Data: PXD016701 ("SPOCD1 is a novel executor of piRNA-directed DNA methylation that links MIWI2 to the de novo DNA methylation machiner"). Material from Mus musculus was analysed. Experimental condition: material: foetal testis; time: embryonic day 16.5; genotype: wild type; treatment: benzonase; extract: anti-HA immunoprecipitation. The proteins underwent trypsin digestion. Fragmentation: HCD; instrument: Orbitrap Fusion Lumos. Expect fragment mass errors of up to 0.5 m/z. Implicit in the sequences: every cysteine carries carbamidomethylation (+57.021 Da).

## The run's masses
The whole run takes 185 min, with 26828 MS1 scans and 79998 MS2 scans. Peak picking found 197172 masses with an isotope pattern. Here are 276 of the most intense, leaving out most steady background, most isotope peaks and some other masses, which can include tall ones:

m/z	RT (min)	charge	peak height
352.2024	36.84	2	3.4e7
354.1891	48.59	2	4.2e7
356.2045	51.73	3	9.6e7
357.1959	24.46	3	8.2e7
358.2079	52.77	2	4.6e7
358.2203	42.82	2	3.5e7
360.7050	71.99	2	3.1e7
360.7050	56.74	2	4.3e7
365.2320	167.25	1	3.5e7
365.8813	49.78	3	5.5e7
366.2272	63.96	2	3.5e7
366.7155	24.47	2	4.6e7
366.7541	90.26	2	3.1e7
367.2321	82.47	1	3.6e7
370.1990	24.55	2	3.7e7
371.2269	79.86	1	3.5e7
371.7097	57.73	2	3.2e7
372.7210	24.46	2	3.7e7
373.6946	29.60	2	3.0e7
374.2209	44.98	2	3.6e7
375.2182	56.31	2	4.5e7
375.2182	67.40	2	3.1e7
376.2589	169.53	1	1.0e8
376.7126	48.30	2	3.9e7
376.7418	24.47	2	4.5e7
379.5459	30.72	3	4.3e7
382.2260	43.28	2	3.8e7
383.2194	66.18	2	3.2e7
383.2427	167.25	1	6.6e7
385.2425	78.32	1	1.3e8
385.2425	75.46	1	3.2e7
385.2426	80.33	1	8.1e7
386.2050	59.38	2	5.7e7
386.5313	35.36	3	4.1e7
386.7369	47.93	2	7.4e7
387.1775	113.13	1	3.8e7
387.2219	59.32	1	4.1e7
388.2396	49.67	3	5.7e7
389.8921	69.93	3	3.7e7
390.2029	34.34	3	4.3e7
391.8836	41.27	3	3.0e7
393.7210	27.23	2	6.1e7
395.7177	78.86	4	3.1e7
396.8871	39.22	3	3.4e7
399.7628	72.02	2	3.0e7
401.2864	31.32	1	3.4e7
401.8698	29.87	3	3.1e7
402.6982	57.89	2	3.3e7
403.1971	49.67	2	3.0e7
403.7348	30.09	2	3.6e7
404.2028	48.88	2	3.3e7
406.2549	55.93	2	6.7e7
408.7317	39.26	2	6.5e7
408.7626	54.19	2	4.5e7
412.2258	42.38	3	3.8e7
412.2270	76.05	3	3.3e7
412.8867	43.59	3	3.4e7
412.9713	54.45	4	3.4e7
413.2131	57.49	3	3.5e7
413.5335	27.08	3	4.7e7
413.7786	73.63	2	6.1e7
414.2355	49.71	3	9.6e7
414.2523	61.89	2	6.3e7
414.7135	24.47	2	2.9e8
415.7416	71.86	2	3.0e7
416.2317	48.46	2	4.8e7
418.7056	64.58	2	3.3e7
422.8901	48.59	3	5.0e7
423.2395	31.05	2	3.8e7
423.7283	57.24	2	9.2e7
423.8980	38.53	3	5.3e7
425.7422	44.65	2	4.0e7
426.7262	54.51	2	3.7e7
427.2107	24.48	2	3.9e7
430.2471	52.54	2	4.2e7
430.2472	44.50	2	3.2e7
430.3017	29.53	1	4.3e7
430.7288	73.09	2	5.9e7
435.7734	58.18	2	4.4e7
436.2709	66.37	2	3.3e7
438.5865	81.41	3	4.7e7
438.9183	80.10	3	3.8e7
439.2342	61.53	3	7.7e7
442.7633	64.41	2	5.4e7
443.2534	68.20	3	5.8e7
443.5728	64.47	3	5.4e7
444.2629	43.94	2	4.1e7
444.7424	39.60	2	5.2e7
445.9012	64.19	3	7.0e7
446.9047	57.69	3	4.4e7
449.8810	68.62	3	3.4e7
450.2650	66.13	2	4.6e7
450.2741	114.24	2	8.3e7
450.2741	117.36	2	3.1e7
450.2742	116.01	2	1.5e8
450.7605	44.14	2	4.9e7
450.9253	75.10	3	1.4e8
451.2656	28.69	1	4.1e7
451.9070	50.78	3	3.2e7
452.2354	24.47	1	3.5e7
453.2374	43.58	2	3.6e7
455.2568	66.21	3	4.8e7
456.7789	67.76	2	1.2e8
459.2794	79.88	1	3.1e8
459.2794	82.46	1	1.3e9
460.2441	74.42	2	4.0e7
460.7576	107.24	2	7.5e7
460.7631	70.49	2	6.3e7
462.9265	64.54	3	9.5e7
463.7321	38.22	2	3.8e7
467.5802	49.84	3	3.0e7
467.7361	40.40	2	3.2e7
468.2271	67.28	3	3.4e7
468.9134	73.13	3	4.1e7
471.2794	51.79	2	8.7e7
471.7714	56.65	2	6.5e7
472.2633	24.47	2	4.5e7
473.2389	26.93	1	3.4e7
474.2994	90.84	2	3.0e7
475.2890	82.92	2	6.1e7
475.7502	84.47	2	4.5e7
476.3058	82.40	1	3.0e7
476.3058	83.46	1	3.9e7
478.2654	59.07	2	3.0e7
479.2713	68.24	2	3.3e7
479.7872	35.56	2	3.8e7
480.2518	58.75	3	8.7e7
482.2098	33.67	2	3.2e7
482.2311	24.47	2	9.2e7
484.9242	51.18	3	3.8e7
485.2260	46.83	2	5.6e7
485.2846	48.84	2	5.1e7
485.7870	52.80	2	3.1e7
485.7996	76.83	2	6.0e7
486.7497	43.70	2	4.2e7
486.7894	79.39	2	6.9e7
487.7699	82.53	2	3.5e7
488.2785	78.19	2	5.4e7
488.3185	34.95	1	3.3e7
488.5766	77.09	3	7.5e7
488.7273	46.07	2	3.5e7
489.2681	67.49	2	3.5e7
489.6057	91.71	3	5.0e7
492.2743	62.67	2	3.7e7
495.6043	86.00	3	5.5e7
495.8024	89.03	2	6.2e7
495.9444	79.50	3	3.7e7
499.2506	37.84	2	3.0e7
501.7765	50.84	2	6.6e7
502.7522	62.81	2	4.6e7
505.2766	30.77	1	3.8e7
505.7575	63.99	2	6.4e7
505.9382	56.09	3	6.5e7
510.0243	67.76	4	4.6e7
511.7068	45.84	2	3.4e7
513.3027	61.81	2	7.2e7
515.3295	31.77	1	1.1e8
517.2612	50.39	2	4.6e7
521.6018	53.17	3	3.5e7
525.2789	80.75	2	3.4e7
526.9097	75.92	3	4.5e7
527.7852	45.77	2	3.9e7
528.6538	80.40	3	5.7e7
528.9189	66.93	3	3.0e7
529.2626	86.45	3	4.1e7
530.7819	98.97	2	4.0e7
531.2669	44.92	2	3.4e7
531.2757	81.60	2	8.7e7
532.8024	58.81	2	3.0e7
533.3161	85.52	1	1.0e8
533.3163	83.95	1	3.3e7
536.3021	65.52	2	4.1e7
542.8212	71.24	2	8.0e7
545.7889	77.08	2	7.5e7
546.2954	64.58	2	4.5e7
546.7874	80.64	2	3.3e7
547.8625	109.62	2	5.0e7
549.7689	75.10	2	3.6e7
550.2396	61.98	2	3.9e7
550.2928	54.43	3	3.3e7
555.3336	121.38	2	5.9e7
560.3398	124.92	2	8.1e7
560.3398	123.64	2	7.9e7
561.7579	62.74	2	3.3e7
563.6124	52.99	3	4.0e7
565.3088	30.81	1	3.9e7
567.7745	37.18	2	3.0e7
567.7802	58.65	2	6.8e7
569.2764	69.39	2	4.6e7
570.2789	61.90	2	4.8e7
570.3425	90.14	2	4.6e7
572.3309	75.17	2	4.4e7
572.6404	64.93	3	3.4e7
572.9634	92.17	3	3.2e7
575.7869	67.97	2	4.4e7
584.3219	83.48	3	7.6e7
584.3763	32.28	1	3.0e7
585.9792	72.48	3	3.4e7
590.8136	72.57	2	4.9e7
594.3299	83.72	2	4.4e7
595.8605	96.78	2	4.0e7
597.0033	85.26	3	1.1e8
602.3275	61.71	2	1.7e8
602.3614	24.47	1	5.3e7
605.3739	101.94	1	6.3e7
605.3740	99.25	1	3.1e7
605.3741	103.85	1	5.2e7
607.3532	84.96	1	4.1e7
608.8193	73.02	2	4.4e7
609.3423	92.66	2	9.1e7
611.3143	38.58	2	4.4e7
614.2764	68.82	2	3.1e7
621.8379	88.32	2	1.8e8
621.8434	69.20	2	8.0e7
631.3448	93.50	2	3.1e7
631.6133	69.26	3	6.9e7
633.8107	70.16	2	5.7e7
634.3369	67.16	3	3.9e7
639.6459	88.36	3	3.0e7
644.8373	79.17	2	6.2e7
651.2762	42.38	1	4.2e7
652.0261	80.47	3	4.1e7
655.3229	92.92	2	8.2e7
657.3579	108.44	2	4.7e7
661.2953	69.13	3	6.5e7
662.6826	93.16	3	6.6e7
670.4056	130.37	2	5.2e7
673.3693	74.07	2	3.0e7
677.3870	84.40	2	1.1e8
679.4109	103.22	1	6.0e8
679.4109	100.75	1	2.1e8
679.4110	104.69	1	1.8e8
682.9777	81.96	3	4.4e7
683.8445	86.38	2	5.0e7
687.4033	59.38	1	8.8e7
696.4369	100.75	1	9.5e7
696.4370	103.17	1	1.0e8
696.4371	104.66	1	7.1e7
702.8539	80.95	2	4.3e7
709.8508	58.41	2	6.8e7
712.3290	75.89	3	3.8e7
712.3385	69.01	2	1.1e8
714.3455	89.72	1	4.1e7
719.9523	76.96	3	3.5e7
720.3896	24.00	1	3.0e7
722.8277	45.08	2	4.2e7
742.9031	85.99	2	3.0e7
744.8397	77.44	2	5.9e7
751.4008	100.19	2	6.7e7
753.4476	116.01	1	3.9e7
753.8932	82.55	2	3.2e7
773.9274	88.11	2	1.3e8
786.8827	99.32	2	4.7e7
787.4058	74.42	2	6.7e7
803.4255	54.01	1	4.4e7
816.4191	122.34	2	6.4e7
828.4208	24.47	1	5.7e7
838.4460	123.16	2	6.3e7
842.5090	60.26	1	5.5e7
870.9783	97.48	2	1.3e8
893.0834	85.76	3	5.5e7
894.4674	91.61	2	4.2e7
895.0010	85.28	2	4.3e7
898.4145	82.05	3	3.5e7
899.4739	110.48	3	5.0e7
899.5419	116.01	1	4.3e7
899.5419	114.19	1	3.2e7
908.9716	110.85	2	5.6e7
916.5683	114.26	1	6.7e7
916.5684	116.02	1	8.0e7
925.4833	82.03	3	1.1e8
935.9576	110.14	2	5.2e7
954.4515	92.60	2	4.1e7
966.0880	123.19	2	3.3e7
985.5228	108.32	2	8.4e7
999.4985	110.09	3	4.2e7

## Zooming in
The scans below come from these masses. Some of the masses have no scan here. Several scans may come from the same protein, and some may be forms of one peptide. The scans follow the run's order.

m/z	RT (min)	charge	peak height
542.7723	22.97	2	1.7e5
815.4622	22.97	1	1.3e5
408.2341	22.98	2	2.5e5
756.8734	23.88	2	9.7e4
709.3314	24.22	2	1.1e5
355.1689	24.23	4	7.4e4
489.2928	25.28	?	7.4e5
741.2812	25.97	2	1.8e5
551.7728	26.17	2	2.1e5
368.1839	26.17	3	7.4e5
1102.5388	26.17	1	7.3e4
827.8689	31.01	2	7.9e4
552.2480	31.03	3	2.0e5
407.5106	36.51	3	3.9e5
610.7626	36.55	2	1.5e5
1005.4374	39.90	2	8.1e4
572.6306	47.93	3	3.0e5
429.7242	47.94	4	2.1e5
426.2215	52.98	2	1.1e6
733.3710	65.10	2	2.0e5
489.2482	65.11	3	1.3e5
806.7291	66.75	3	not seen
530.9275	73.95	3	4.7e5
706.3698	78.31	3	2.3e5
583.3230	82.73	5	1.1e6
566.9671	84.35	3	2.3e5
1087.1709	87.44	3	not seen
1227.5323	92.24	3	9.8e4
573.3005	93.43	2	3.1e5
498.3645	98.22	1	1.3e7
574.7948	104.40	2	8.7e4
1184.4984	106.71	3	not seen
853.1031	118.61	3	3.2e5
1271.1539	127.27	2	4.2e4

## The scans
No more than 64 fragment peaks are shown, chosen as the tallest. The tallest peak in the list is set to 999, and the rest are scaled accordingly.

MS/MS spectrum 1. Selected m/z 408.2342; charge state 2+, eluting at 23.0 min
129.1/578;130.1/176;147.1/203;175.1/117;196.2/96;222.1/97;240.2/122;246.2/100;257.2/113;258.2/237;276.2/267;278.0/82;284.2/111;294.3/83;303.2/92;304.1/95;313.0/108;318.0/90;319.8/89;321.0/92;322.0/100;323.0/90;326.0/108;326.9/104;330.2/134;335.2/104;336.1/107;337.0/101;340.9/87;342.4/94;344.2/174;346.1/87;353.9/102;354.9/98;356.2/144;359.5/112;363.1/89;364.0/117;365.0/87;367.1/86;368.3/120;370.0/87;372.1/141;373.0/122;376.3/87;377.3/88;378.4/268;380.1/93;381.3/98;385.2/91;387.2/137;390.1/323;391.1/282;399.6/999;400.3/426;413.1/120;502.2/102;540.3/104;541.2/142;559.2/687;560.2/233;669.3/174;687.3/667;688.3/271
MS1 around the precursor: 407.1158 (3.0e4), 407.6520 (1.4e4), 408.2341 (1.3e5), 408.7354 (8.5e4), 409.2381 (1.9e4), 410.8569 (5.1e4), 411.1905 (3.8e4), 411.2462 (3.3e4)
Annotated peaks:
147.1	y1 +K
276.2	y2 +E
502.2	y4 +PE
559.2	y5 +G
687.3	y6 +K
257.2	b2 +KK
540.3	b5 +GPE
669.3	b6 +E
129.1	y1-H2O
541.2	y5-H2O
240.2	b2-NH3
399.6	parent-H2O++
560.2	y5 iso1
688.3	y6 iso1
Candidate: KKGPEEK
Confidence: high
Runners-up: none

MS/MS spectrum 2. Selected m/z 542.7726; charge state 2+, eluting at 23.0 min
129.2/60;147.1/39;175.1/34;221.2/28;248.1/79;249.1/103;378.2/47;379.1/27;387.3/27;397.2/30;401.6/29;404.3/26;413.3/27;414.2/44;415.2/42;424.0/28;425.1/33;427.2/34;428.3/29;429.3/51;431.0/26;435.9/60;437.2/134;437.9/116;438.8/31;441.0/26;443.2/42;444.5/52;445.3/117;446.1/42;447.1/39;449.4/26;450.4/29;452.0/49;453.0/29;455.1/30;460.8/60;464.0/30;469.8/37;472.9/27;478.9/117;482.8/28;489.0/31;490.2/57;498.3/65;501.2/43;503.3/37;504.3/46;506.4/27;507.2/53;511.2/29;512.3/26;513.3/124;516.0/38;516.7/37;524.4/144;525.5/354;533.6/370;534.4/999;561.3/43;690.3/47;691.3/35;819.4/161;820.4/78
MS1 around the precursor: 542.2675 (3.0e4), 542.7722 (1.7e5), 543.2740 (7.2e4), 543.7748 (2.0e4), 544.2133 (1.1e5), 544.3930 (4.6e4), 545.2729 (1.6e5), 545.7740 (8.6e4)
Annotated peaks:
147.1	y1 +K
561.3	y5
690.3	y6 +E
819.4	y7 +E
478.9	y8++ +H
524.4	b4
249.1	b2-NH3
378.2	b3-NH3
507.2	b4-NH3
533.6	parent-H2O++
Candidate: QHEEANKTK
Confidence: high
Runners-up: none

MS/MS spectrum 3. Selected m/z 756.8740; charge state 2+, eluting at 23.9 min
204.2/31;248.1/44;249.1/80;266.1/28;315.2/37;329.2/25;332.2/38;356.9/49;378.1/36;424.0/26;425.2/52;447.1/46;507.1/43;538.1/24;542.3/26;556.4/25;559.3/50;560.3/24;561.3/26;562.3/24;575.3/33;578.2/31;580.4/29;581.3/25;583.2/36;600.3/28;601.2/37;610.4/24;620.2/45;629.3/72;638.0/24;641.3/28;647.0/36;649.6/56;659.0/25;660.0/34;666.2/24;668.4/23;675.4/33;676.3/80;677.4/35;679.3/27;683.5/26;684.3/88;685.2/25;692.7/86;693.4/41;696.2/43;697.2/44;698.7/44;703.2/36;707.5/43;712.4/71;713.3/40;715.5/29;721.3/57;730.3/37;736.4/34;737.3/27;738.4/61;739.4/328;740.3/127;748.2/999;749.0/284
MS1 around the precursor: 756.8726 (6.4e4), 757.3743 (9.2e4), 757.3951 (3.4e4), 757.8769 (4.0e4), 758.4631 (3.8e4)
Annotated peaks:
204.2	y2 +GK
332.2	y3 +Q
447.1	y4 +D
575.3	y5 +K
676.3	y6 +T
692.7	y12++
266.1	b2 +QH
248.1	b2-H2O
249.1	b2-NH3
378.1	b3-NH3
507.1	b4-NH3
578.2	b5-NH3
748.2	parent-H2O++
677.4	y6 iso1
Candidate: QHEEANKTKDQGK
Confidence: high
Runners-up: none

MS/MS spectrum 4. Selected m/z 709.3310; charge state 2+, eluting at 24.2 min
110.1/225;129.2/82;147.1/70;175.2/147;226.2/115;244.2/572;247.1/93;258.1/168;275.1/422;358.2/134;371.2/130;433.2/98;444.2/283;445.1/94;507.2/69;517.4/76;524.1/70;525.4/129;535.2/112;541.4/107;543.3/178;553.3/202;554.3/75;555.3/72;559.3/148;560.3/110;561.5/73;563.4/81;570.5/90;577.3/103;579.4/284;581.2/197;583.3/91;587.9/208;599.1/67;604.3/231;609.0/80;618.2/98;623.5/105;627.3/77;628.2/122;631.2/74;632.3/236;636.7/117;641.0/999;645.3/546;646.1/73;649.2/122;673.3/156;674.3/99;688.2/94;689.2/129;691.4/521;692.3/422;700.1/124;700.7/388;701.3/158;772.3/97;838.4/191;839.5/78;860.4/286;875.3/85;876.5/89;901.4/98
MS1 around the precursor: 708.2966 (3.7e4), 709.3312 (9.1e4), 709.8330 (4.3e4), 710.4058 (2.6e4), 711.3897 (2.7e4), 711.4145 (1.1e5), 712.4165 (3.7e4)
Annotated peaks:
147.1	y1 +K
244.2	y2 +P
358.2	y3 +N
543.3	y5 +NA
772.3	y7 +ND
901.4	y8 +E
641.0	y11++ +HNK
275.1	b2 +HH
517.4	b4 +NK
875.3	b7 +END
129.2	y1-H2O
226.2	y2-H2O
371.2	b3-H2O
628.2	b5-H2O
247.1	a2
618.2	a5
700.7	parent-H2O++
Candidate: HHNKENDNANPK
Confidence: high
Runners-up: none

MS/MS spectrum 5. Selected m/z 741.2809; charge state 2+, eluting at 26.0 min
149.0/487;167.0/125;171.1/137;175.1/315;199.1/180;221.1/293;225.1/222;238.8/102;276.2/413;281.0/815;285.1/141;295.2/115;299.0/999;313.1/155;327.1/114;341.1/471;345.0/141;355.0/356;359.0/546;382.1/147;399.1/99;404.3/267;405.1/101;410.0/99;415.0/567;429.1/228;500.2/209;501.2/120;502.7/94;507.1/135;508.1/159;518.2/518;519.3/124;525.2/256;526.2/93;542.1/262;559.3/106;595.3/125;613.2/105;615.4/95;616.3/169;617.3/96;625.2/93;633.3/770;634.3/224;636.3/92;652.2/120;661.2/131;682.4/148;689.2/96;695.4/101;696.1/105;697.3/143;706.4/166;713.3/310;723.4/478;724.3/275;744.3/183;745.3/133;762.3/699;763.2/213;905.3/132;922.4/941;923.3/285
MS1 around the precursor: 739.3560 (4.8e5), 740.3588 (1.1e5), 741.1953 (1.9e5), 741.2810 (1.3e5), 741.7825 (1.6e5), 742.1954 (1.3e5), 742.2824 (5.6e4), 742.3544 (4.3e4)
Annotated peaks:
175.1	y1 +R
276.2	y2 +T
404.3	y3 +Q
518.2	y4 +N
633.3	y5 +D
762.3	y6 +E
922.4	y7 +C
500.2	y4-H2O
616.3	y5-NH3
744.3	y6-H2O
905.3	y7-NH3
199.1	b2-H2O
313.1	b3-H2O
542.1	b5-H2O
519.3	y4 iso1
634.3	y5 iso1
763.2	y6 iso1
923.3	y7 iso1
Candidate: ESNNDCEDNQTR
Confidence: high
Runners-up: none

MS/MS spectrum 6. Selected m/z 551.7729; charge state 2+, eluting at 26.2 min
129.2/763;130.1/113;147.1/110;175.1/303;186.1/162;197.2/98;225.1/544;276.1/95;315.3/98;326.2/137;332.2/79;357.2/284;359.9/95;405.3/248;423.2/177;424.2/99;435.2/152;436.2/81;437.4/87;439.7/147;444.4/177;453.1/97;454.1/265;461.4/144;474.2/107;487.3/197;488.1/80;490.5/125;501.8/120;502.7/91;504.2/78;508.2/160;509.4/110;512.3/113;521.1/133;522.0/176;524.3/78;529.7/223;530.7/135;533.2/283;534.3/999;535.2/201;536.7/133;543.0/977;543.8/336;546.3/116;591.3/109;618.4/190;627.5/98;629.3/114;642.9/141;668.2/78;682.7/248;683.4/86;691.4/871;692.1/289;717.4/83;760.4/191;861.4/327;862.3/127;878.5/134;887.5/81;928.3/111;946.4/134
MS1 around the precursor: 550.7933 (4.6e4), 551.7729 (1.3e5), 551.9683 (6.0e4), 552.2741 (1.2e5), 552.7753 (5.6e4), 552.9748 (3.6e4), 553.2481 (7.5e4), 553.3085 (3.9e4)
Annotated peaks:
175.1	y1 +R
435.2	y3 +PY
591.3	y4 +R
878.5	y7 +TGE
439.7	y7++
508.2	y8++ +H
225.1	b2 +SH
326.2	b3 +T
512.3	b5 +GE
668.2	b6 +R
928.3	b8 +PY
760.4	y6-NH3
861.4	y7-NH3
197.2	a2
543.0	parent-H2O++
862.3	y7-NH3 iso1
Candidate: SHTGERPYR
Confidence: high
Runners-up: none

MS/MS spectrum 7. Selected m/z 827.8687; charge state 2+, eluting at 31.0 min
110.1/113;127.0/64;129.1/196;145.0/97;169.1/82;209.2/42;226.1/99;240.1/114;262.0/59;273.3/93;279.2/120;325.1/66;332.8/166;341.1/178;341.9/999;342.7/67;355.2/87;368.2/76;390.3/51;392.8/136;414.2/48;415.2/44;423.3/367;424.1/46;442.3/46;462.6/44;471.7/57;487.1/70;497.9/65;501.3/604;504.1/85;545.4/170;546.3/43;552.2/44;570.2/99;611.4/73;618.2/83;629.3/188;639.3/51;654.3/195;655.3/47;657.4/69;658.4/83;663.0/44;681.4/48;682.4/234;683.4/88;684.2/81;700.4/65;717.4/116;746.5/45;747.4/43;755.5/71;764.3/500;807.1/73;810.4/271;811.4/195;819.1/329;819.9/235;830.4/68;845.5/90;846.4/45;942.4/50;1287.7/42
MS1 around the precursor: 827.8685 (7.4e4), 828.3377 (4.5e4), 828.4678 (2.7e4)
Annotated peaks:
262.0	y2 +SR
390.3	y3 +Q
654.3	y5 +TY
1287.7	y12
764.3	y15++ +PAA
226.1	b2 +KP
368.2	b4 +AA
570.2	b6 +SD
657.4	b7 +S
501.3	b11++
209.2	b2-NH3
279.2	b3-H2O
552.2	b6-H2O
639.3	b7-H2O
629.3	a7
819.1	parent-H2O++
655.3	y5 iso1
Candidate: KPAASDSGN(+0.98)GDTYQSR
Confidence: fairly high
Runners-up: none

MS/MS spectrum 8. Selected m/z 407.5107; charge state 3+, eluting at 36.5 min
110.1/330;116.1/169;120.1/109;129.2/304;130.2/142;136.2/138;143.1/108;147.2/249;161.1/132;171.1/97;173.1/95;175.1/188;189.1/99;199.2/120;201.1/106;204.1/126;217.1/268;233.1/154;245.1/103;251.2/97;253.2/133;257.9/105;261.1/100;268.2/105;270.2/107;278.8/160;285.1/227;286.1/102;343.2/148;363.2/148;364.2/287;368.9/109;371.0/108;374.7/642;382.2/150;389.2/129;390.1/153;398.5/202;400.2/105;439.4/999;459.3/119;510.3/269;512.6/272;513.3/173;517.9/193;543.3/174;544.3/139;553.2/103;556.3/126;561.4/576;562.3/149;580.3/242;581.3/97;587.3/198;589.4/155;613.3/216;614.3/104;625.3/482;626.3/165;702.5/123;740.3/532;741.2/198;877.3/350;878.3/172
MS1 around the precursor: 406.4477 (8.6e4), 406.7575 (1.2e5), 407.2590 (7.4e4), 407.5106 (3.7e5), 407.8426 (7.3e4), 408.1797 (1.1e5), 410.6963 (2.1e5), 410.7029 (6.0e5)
Annotated peaks:
147.2	y1 +K
204.1	y2 +G
364.2	y3 +C
580.3	y5 +SE
740.3	y6 +C
877.3	y7 +H
439.4	y7++
512.6	y8++ +F
561.4	y9++ +P
374.7	y9+++
129.2	y1-H2O
110.1	Imm-H
120.1	Imm-F
581.3	y5 iso1
741.2	y6 iso1
878.3	y7 iso1
Candidate: VPFHCSECGK
Confidence: high
Runners-up: none

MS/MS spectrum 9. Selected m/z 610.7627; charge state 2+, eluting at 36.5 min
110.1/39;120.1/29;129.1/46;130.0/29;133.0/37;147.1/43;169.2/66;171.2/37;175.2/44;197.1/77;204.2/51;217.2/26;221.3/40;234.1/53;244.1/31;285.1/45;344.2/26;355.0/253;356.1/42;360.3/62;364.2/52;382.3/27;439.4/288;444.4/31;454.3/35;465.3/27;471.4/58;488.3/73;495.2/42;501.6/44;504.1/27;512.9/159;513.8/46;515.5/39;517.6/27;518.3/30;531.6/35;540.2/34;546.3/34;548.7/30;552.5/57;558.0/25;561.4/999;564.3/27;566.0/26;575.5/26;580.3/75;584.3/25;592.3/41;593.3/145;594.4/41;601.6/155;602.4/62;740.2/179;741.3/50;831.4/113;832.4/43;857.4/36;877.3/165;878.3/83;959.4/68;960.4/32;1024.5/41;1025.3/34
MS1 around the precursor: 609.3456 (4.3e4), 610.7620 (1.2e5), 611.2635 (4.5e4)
Same neutral mass as scan 8, at another charge and at about the same time. Recurring here: that scan's y2, y3, y5, y6, y7, y7++, y8++ and y9++.
Annotated peaks:
147.1	y1 +K
204.2	y2 +G
364.2	y3 +C
580.3	y5 +SE
740.2	y6 +C
877.3	y7 +H
439.4	y7++
1024.5	y8 +F
512.9	y8++
561.4	y9++ +P
197.1	b2 +VP
344.2	b3 +F
857.4	b7
129.1	y1-H2O
169.2	a2
601.6	parent-H2O++
110.1	Imm-H
120.1	Imm-F
741.3	y6 iso1
878.3	y7 iso1
Candidate: VPFHCSECGK
Confidence: high
Runners-up: none

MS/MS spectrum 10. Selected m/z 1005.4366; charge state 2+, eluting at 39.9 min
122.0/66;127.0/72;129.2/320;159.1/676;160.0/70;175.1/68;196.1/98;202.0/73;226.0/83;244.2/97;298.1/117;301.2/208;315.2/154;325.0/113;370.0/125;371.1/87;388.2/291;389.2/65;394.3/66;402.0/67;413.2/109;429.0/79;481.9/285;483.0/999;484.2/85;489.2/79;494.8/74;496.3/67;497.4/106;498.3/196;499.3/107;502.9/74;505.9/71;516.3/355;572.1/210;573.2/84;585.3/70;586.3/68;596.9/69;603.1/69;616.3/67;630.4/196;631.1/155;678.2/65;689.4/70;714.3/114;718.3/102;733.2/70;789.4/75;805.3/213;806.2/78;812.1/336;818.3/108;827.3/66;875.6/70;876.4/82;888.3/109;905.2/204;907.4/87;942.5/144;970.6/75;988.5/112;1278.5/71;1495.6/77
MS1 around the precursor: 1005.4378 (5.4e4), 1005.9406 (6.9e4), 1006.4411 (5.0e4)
Annotated peaks:
244.2	y2 +PK
301.2	y3 +G
718.3	y7
805.3	y8 +S
496.3	y10++ +GE
1278.5	y13 +TEG
812.1	y16++ +KSE
905.2	y17++ +W
202.0	b2 +NS
388.2	b3 +W
129.2	y1-H2O
370.0	b3-H2O
585.3	b5-H2O
714.3	b6-H2O
498.3	b4-H2O or y5-H2O
516.3	y5 or b4
159.1	Imm-W
389.2	b3 iso1
806.2	y8 iso1
Candidate: NSWKSETEGGESSDSQGPK
Confidence: high
Runners-up: none

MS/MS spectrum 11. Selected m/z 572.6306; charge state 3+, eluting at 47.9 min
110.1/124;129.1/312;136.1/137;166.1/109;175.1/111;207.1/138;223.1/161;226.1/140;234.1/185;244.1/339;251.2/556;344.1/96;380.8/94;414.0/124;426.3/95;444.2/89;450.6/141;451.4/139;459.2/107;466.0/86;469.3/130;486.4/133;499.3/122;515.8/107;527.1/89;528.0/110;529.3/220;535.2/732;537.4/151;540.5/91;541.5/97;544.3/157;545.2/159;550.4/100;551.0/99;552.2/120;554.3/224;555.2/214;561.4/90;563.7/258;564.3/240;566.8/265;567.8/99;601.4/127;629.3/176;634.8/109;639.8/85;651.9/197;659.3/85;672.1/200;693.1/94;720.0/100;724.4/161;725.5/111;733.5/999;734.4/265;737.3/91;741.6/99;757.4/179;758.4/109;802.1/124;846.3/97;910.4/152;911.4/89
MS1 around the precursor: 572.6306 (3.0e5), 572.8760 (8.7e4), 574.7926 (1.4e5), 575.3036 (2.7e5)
Annotated peaks:
244.1	y2 +PK
469.3	y4 +PQ
629.3	y5 +C
757.4	y6 +K
486.4	y8++ +TI
551.0	y9++ +E
601.4	y10++ +T
651.9	y11++ +T
733.5	y12++ +Y
802.1	y13++ +H
535.2	y13+++
251.2	b2 +LH
846.3	b7
544.3	b9++ +IK
129.1	y1-H2O
223.1	a2
566.8	parent-H2O+++
110.1	Imm-H
136.1	Imm-Y
758.4	y6 iso1
Candidate: LHYTTETIKCPQPK
Confidence: high
Runners-up: none

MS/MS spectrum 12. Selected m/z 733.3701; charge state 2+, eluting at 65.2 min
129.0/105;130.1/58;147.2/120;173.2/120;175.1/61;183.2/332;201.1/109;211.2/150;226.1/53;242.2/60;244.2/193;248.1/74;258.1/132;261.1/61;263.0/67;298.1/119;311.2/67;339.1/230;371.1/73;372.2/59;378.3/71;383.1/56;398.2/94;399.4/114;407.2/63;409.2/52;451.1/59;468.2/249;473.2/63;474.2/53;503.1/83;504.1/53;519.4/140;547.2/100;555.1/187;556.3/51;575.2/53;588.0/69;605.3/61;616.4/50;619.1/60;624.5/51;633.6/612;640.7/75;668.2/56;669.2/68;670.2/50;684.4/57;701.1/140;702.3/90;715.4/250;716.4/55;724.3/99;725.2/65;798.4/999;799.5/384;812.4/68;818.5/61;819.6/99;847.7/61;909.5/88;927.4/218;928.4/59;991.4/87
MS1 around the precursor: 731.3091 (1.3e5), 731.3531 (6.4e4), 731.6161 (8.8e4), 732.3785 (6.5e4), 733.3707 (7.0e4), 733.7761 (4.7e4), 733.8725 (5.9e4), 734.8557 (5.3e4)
Annotated peaks:
147.2	y1 +K
244.2	y2 +P
798.4	y7
927.4	y8 +E
633.6	y11++ +PIQ
201.1	b2 +AE
298.1	b3 +P
668.2	b6 +IQE
129.0	y1-H2O
226.1	y2-H2O
684.4	y6-NH3
909.5	y8-H2O
519.4	y9-H2O++
183.2	b2-H2O
173.2	a2
724.3	parent-H2O++
799.5	y7 iso1
928.4	y8 iso1
Candidate: AEPIQEPPTCVPK
Confidence: high
Runners-up: none

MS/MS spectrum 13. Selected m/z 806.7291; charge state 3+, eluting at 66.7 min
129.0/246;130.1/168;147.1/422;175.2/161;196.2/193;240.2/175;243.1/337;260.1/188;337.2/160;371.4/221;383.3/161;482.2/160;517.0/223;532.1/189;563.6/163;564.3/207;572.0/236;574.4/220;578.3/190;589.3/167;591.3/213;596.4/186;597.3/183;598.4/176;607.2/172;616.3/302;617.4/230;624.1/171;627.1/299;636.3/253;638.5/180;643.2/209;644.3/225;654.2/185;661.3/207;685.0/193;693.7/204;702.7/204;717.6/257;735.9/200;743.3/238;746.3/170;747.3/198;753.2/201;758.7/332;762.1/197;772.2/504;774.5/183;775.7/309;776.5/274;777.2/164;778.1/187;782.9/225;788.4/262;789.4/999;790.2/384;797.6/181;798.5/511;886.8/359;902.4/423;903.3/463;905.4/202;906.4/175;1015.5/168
Annotated peaks:
147.1	y1 +K
532.1	y5
661.3	y6 +E
789.4	y7 +Q
902.4	y8 +L
1015.5	y9 +L
636.3	y11++ +QQ
616.3	b5
905.4	b7 +CE
574.4	b9++ +QN
638.5	b10++ +Q
758.7	b12++ +QL
129.0	y1-H2O
643.2	y6-H2O
644.3	y6-NH3
243.1	b2-NH3 or y2-NH3
260.1	y2 or b2
517.0	b4 or b8++
790.2	y7 iso1
Candidate: KMQEVCEQNQQLLQENSAIK
Confidence: high
Runners-up: none

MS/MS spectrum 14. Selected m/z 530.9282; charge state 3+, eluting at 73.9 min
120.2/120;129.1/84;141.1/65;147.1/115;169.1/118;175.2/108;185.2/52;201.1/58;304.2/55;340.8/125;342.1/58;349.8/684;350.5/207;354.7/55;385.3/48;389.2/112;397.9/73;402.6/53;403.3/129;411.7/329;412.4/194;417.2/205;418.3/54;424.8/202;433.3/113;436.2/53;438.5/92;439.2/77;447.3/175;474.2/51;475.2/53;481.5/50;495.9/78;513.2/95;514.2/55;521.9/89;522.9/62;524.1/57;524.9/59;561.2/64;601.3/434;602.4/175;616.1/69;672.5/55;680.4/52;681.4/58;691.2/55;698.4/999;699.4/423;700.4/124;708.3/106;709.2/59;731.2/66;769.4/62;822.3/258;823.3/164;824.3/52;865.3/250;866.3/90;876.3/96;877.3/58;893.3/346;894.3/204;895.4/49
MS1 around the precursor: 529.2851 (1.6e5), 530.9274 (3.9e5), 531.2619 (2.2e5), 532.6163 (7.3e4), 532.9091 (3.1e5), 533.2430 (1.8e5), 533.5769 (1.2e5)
Annotated peaks:
175.2	y1 +R
304.2	y2 +E
417.2	y3 +L
601.3	y5 +AL
698.4	y6 +P
349.8	y6++
769.4	y7 +A
385.3	y7++
561.2	b4
708.3	b5 +F
354.7	b5++
822.3	b6 +N
411.7	b6++
893.3	b7 +A
447.3	b7++
495.9	b8++ +P
513.2	y4-NH3
340.8	y6-H2O++
433.3	y8-H2O++
691.2	b5-NH3
402.6	b6-H2O++
876.3	b7-NH3
120.2	Imm-F
418.3	y3 iso1
602.4	y5 iso1
699.4	y6 iso1
709.2	b5 iso1
823.3	b6 iso1
877.3	b7-NH3 iso1
894.3	b7 iso1
Candidate: CERDFNAPALLER
Confidence: high
Runners-up: none

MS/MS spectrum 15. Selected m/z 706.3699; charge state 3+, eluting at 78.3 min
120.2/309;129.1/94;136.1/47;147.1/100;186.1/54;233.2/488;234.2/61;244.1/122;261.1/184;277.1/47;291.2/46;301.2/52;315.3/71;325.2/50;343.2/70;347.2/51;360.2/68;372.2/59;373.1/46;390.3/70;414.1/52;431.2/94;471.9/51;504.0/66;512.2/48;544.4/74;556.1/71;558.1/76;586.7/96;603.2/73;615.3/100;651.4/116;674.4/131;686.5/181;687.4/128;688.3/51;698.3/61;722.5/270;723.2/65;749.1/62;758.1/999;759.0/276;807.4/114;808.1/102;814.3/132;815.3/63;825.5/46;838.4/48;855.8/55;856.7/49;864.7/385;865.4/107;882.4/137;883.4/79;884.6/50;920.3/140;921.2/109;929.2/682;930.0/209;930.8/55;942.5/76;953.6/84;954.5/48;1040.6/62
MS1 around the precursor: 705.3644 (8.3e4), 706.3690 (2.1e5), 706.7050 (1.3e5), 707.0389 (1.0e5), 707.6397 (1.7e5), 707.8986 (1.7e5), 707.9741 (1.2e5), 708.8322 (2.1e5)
Annotated peaks:
360.2	y3 +QGR
431.2	y4 +A
544.4	y5 +L
615.3	y6 +A
686.5	y7 +A
814.3	y8 +Q
942.5	y9 +K
471.9	y9++
586.7	y11++ +TE
651.4	y12++ +E
722.5	y14++ +AA
758.1	y15++ +A
807.4	y16++ +V
864.7	y17++ +N
929.2	y18++ +E
261.1	b2 +FL
390.3	b3 +E
603.2	b5 +NV
674.4	b6 +A
343.2	y3-NH3
372.2	b3-H2O
233.2	a2
120.2	Imm-F
815.3	y8 iso1
Candidate: FLENVAAAETEKQAALAQGR
Confidence: high
Runners-up: none

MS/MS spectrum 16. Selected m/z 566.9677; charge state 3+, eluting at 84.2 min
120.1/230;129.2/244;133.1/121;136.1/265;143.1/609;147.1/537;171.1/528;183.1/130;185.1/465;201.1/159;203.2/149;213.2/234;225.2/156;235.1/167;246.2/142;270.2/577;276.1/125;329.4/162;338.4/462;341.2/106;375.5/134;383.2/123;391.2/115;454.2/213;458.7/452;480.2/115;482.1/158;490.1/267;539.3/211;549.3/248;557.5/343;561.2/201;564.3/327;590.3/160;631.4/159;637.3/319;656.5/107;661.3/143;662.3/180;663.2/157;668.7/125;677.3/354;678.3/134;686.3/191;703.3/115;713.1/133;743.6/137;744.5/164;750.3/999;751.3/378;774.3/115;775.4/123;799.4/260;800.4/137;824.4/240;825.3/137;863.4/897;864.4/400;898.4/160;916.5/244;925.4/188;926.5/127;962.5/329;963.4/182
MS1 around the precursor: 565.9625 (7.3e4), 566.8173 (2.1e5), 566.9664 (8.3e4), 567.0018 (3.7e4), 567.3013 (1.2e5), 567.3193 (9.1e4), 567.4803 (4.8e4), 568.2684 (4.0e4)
Annotated peaks:
147.1	y1 +K
276.1	y2 +E
564.3	y4 +CQ
677.3	y5 +L
824.4	y6 +F
925.4	y7 +T
590.3	b5
774.3	b7 +IA
129.2	b2++ or y1-H2O
686.3	y11++ or b6-NH3
703.3	b6 or b12-H2O++
561.2	parent-H2O+++
120.1	Imm-F
678.3	y5 iso1
825.3	y6 iso1
926.5	y7 iso1
Candidate: KKADFIATFLCQEK
Confidence: high
Runners-up: none

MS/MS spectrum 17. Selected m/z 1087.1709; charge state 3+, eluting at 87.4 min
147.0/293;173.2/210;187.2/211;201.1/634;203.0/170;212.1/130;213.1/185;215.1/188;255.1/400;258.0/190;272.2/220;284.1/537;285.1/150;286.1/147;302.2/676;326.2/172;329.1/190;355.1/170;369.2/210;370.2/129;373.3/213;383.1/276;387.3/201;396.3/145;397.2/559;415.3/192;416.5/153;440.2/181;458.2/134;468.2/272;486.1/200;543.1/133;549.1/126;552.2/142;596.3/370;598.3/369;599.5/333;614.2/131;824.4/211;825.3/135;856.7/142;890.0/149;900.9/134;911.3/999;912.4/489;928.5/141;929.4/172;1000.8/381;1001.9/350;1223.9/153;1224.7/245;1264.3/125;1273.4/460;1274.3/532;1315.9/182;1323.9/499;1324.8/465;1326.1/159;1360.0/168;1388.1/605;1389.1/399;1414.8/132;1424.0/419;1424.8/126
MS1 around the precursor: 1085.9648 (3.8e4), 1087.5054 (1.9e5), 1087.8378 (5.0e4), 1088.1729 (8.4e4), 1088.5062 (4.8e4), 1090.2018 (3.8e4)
Annotated peaks:
272.2	y2 +PR
598.3	y6
824.4	y8 +PE
911.3	y9 +S
856.7	y15++
928.5	y17++ +SG
1000.8	y19++ +GS
1223.9	y23++
1273.4	y24++ +V
1323.9	y25++ +T
201.1	b2 +AE
302.2	b3 +T
415.3	b4 +L
614.2	b7 +AGA
929.4	b10 +TVD
255.1	y2-NH3
326.2	y3-NH3
1264.3	y24-H2O++
284.1	b3-H2O
397.2	b4-H2O
468.2	b5-H2O
596.3	b7-H2O
173.2	a2
387.3	a4
912.4	y9 iso1
Candidate: AETLAGATVDDTDGSSGTRELWDSPEPASAPR
Confidence: high
Runners-up: none

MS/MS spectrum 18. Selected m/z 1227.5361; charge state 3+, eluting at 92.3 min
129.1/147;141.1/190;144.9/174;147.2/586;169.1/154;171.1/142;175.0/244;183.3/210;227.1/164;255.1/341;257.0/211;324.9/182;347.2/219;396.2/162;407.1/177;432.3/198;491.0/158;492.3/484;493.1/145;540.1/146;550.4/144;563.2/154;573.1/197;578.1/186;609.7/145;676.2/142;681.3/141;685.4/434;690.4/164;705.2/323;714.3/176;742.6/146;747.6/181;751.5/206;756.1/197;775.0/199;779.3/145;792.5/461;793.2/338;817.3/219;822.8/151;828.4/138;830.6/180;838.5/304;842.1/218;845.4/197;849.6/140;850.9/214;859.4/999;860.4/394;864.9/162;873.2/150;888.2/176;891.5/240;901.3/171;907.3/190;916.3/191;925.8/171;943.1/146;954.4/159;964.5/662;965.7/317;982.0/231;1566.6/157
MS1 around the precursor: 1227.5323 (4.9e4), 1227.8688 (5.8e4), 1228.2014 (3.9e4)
Annotated peaks:
175.0	y1 +R
492.3	y4 +FAV
324.9	y6++ +GV
792.5	y8 +SG
907.3	y9 +D
964.5	y10 +G
1566.6	y15
432.3	b4
676.2	b6 +PF
891.5	b8 +SQ
227.1	b2-NH3
493.1	y4 iso1
Candidate: KDTSPFSQNM(+15.99)FCSGDPAVQQDACQGDSGGVFAVR at M+1
Confidence: fairly high
Runners-up: none

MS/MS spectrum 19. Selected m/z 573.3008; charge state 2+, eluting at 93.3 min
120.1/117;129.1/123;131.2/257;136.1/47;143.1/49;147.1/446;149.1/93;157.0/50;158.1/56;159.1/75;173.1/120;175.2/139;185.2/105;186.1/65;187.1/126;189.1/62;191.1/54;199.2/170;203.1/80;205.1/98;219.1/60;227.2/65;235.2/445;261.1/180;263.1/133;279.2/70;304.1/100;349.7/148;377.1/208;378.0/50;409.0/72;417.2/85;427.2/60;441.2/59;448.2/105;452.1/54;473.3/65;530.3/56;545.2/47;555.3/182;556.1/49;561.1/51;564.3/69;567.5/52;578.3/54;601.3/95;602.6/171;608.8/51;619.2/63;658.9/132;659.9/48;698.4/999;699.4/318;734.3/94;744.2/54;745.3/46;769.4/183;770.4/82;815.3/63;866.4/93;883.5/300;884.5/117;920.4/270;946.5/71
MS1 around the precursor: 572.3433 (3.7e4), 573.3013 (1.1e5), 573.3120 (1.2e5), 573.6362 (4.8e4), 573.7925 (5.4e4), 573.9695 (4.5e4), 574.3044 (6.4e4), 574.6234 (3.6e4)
Compared with scan 14, this peptide measures about 445.18 Da lighter. The peaks in common include scan 14's y1, y2, y3, y5, y6, y6++ and y7. Shifted by that mass: scan 14's b5 to 263.1 (b2 here), b6 to 377.1 (b3 here), b7 to 448.2 (b4 here).
Annotated peaks:
175.2	y1 +R
304.1	y2 +E
417.2	y3 +L
530.3	y4 +L
601.3	y5 +A
698.4	y6 +P
349.7	y6++
769.4	y7 +A
883.5	y8 +N
263.1	b2 +DF
377.1	b3 +N
448.2	b4 +A
545.2	b5 +P
157.0	y1-H2O
158.1	y1-NH3
866.4	y8-NH3
235.2	a2
564.3	parent-H2O++
120.1	Imm-F
378.0	b3 iso1
699.4	y6 iso1
770.4	y7 iso1
884.5	y8 iso1
Candidate: DFNAPALLER
Confidence: high
Runners-up: none

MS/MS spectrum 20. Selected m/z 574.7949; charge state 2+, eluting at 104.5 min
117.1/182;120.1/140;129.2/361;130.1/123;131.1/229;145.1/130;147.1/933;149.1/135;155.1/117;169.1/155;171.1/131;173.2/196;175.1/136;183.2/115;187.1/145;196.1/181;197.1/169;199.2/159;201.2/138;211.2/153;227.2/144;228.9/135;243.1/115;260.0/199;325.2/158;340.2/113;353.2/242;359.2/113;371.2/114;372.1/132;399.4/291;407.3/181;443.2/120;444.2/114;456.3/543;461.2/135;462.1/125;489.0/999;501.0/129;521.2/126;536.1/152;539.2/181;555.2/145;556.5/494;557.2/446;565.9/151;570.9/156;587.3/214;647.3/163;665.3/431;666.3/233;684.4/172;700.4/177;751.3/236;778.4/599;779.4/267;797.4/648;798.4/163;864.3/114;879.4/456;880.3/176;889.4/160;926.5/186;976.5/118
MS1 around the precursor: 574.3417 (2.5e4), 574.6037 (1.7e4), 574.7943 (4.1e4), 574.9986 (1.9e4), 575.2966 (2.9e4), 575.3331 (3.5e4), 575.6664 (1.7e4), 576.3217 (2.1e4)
Annotated peaks:
147.1	y1 +K
260.0	y2 +L
407.3	y3 +F
665.3	y5 +EE
778.4	y6 +L
879.4	y7 +T
976.5	y8 +P
489.0	y8++
173.2	b2 +DG
371.2	b4 +PT
889.4	b8
129.2	y1-H2O
243.1	y2-NH3
155.1	b2-H2O
353.2	b4-H2O
145.1	a2
565.9	parent-H2O++
120.1	Imm-F
666.3	y5 iso1
779.4	y6 iso1
880.3	y7 iso1
Candidate: DGPTLEEFLK
Confidence: high
Runners-up: none

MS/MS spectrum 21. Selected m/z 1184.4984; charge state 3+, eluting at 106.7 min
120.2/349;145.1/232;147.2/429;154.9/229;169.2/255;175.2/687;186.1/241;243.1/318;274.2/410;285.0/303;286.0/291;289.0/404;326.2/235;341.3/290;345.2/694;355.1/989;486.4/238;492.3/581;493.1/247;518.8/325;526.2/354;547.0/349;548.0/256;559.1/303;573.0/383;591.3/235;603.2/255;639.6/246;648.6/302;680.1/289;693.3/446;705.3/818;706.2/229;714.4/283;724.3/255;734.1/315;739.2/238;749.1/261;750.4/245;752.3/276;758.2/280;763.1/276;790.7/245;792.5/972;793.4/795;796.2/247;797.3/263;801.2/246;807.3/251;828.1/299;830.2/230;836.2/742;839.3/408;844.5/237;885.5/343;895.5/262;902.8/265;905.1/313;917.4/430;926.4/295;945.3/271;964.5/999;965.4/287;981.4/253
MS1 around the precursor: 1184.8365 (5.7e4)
Annotated peaks:
175.2	y1 +R
274.2	y2 +V
345.2	y3 +A
492.3	y4 +F
591.3	y5 +V
705.3	y7 +GG
792.5	y8 +S
964.5	y10 +GD
547.0	y11++ +Q
981.4	y19++
844.5	b15++
120.2	Imm-F
493.1	y4 iso1
706.2	y7 iso1
965.4	y10 iso1
Candidate: DTSPFSQNM(+15.99)FCSGDPAVQQDACQGDSGGVFAVR
Confidence: fairly high
Runners-up: none

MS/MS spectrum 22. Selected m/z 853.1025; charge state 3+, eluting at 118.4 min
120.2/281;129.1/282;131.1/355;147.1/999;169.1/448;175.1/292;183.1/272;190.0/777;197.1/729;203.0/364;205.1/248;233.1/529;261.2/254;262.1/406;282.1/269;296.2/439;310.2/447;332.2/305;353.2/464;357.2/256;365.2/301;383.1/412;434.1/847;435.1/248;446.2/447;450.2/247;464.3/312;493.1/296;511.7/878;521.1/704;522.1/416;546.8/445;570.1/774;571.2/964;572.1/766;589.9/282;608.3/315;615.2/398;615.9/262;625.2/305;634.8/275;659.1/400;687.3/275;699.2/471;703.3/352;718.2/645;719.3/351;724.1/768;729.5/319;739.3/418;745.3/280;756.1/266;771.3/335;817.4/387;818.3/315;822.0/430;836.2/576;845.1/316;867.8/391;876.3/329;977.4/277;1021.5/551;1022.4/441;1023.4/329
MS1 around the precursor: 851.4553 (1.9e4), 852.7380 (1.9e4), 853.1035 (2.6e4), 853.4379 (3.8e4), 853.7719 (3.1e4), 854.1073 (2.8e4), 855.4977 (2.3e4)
Annotated peaks:
175.1	y1 +R
1021.5	y11
687.3	y15++
771.3	y17++ +PA
190.0	b1 +(+42.01)-M(+15.99)
434.1	b3 +ED
521.1	b4 +S
261.2	b4++
817.4	b16++
493.1	a4
435.1	b3 iso1
1022.4	y11 iso1
Candidate: (+42.01)-M(+15.99)EDSSLPVVPAPIAAPGPAPSATAPR
Confidence: fairly high
Runners-up: none

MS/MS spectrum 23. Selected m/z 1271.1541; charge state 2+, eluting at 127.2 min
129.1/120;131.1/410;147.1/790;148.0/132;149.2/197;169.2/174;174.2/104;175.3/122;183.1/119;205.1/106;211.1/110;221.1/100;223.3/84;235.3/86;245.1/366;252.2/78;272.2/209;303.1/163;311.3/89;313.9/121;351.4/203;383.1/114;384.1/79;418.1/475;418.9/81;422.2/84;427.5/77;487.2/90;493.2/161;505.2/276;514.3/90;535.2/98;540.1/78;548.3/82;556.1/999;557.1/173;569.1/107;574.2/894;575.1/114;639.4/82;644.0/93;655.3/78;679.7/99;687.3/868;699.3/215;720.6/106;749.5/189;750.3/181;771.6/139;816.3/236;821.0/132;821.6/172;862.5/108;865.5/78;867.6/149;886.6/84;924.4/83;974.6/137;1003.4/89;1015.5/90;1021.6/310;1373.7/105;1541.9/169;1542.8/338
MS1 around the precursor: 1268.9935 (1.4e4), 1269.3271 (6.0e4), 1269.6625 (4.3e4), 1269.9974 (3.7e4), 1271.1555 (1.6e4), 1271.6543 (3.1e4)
Against scan 22, this peptide measures about 15.99 Da lighter. Shared peaks include scan 22's y11 and y17++. Moved by the same mass: that scan's b1 to 174.2, b3 to 418.1, b4 to 505.2.
Annotated peaks:
272.2	y2 +PR
699.3	y7
867.6	y9 +PA
924.4	y10 +G
1021.6	y11 +P
1373.7	y15
1541.9	y17 +PA
771.6	y17++
821.0	y18++ +V
174.2	b1 +(+42.01)-M
303.1	b2 +E
418.1	b3 +D
505.2	b4 +S
487.2	b4-H2O
574.2	b5-H2O
687.3	b6-H2O
418.9	b3 iso1
575.1	b5-H2O iso1
Candidate: (+42.01)-MEDSSLPVVPAPIAAPGPAPSATAPR
Confidence: high
Runners-up: none

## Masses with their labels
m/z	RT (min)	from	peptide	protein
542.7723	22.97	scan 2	QHEEANKTK	Psip1
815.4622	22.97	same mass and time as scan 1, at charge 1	KKGPEEK	Psip1
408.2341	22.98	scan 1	KKGPEEK	Psip1
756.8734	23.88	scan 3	QHEEANKTKDQGK	Psip1
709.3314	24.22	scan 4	HHNKENDNANPK	C1ra
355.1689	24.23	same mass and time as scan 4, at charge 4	HHNKENDNANPK	C1ra
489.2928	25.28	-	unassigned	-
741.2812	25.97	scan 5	ESNNDCEDNQTR	Ddx4
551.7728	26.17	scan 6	SHTGERPYR	Fiz1 (or a close relative)
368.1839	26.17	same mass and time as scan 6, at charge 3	SHTGERPYR	Fiz1 (or a close relative)
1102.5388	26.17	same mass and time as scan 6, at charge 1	SHTGERPYR	Fiz1 (or a close relative)
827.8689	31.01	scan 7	KPAASDSGN(+0.98)GDTYQSR	Ddx4
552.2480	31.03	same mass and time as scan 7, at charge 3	KPAASDSGN(+0.98)GDTYQSR	Ddx4
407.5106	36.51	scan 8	VPFHCSECGK	Fiz1
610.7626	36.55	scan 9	VPFHCSECGK	Fiz1
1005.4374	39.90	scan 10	NSWKSETEGGESSDSQGPK	Ddx4
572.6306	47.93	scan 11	LHYTTETIKCPQPK	C1ra (or a close relative)
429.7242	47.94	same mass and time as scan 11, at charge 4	LHYTTETIKCPQPK	C1ra (or a close relative)
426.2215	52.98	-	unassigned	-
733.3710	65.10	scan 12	AEPIQEPPTCVPK	Fhod1
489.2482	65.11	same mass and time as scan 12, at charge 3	AEPIQEPPTCVPK	Fhod1
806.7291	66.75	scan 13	KMQEVCEQNQQLLQENSAIK	Kif4
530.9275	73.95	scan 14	CERDFNAPALLER	Fiz1
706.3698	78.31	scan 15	FLENVAAAETEKQAALAQGR	Fhod1
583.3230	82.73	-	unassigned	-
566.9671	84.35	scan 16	KKADFIATFLCQEK	Ddx4
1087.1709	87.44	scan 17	AETLAGATVDDTDGSSGTRELWDSPEPASAPR	Fhod1
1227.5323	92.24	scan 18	KDTSPFSQNM(+15.99)FCSGDPAVQQDACQGDSGGVFAVR at M+1	C1ra (or a close relative)
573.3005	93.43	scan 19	DFNAPALLER	Fiz1
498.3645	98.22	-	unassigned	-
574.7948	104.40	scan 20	DGPTLEEFLK	Nynrin
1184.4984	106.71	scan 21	DTSPFSQNM(+15.99)FCSGDPAVQQDACQGDSGGVFAVR	C1ra (or a close relative)
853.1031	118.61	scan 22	(+42.01)-M(+15.99)EDSSLPVVPAPIAAPGPAPSATAPR	Fiz1
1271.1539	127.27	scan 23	(+42.01)-MEDSSLPVVPAPIAAPGPAPSATAPR	Fiz1

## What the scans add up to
- Scans 1, 2 and 3: 3 peptides of PC4 and SFRS1-interacting protein (Psip1, Q99JF8). These scans cover residues 218-224 and 447-459 of its 528 residues.
- Scans 4, 11, 18 and 21: 4 peptides of Complement C1r-A subcomponent (C1ra, Q8CG16). These scans cover residues 299-312, 507-518 and 630-663 of its 707 residues. 3 of the peptides could also come from a close relative.
- Scans 5, 7, 10 and 16: 4 peptides of ATP-dependent RNA helicase DDX4 (Ddx4, Q61496). These scans cover residues 87-98, 161-176, 198-216 and 524-537 of its 702 residues.
- Scans 6, 8, 9, 14, 19, 22 and 23: 5 peptides of Flt3-interacting zinc finger protein 1 (Fiz1, Q9WTJ4). These scans cover residues 1-36, 78-86 and 237-249 of its 500 residues. 1 of the peptides could also come from a close relative.
- Scans 12, 15 and 17: 3 peptides of FH1/FH2 domain-containing protein 1 (Fhod1, Q6P9Q4). These scans cover residues 447-498 and 530-542 of its 1197 residues.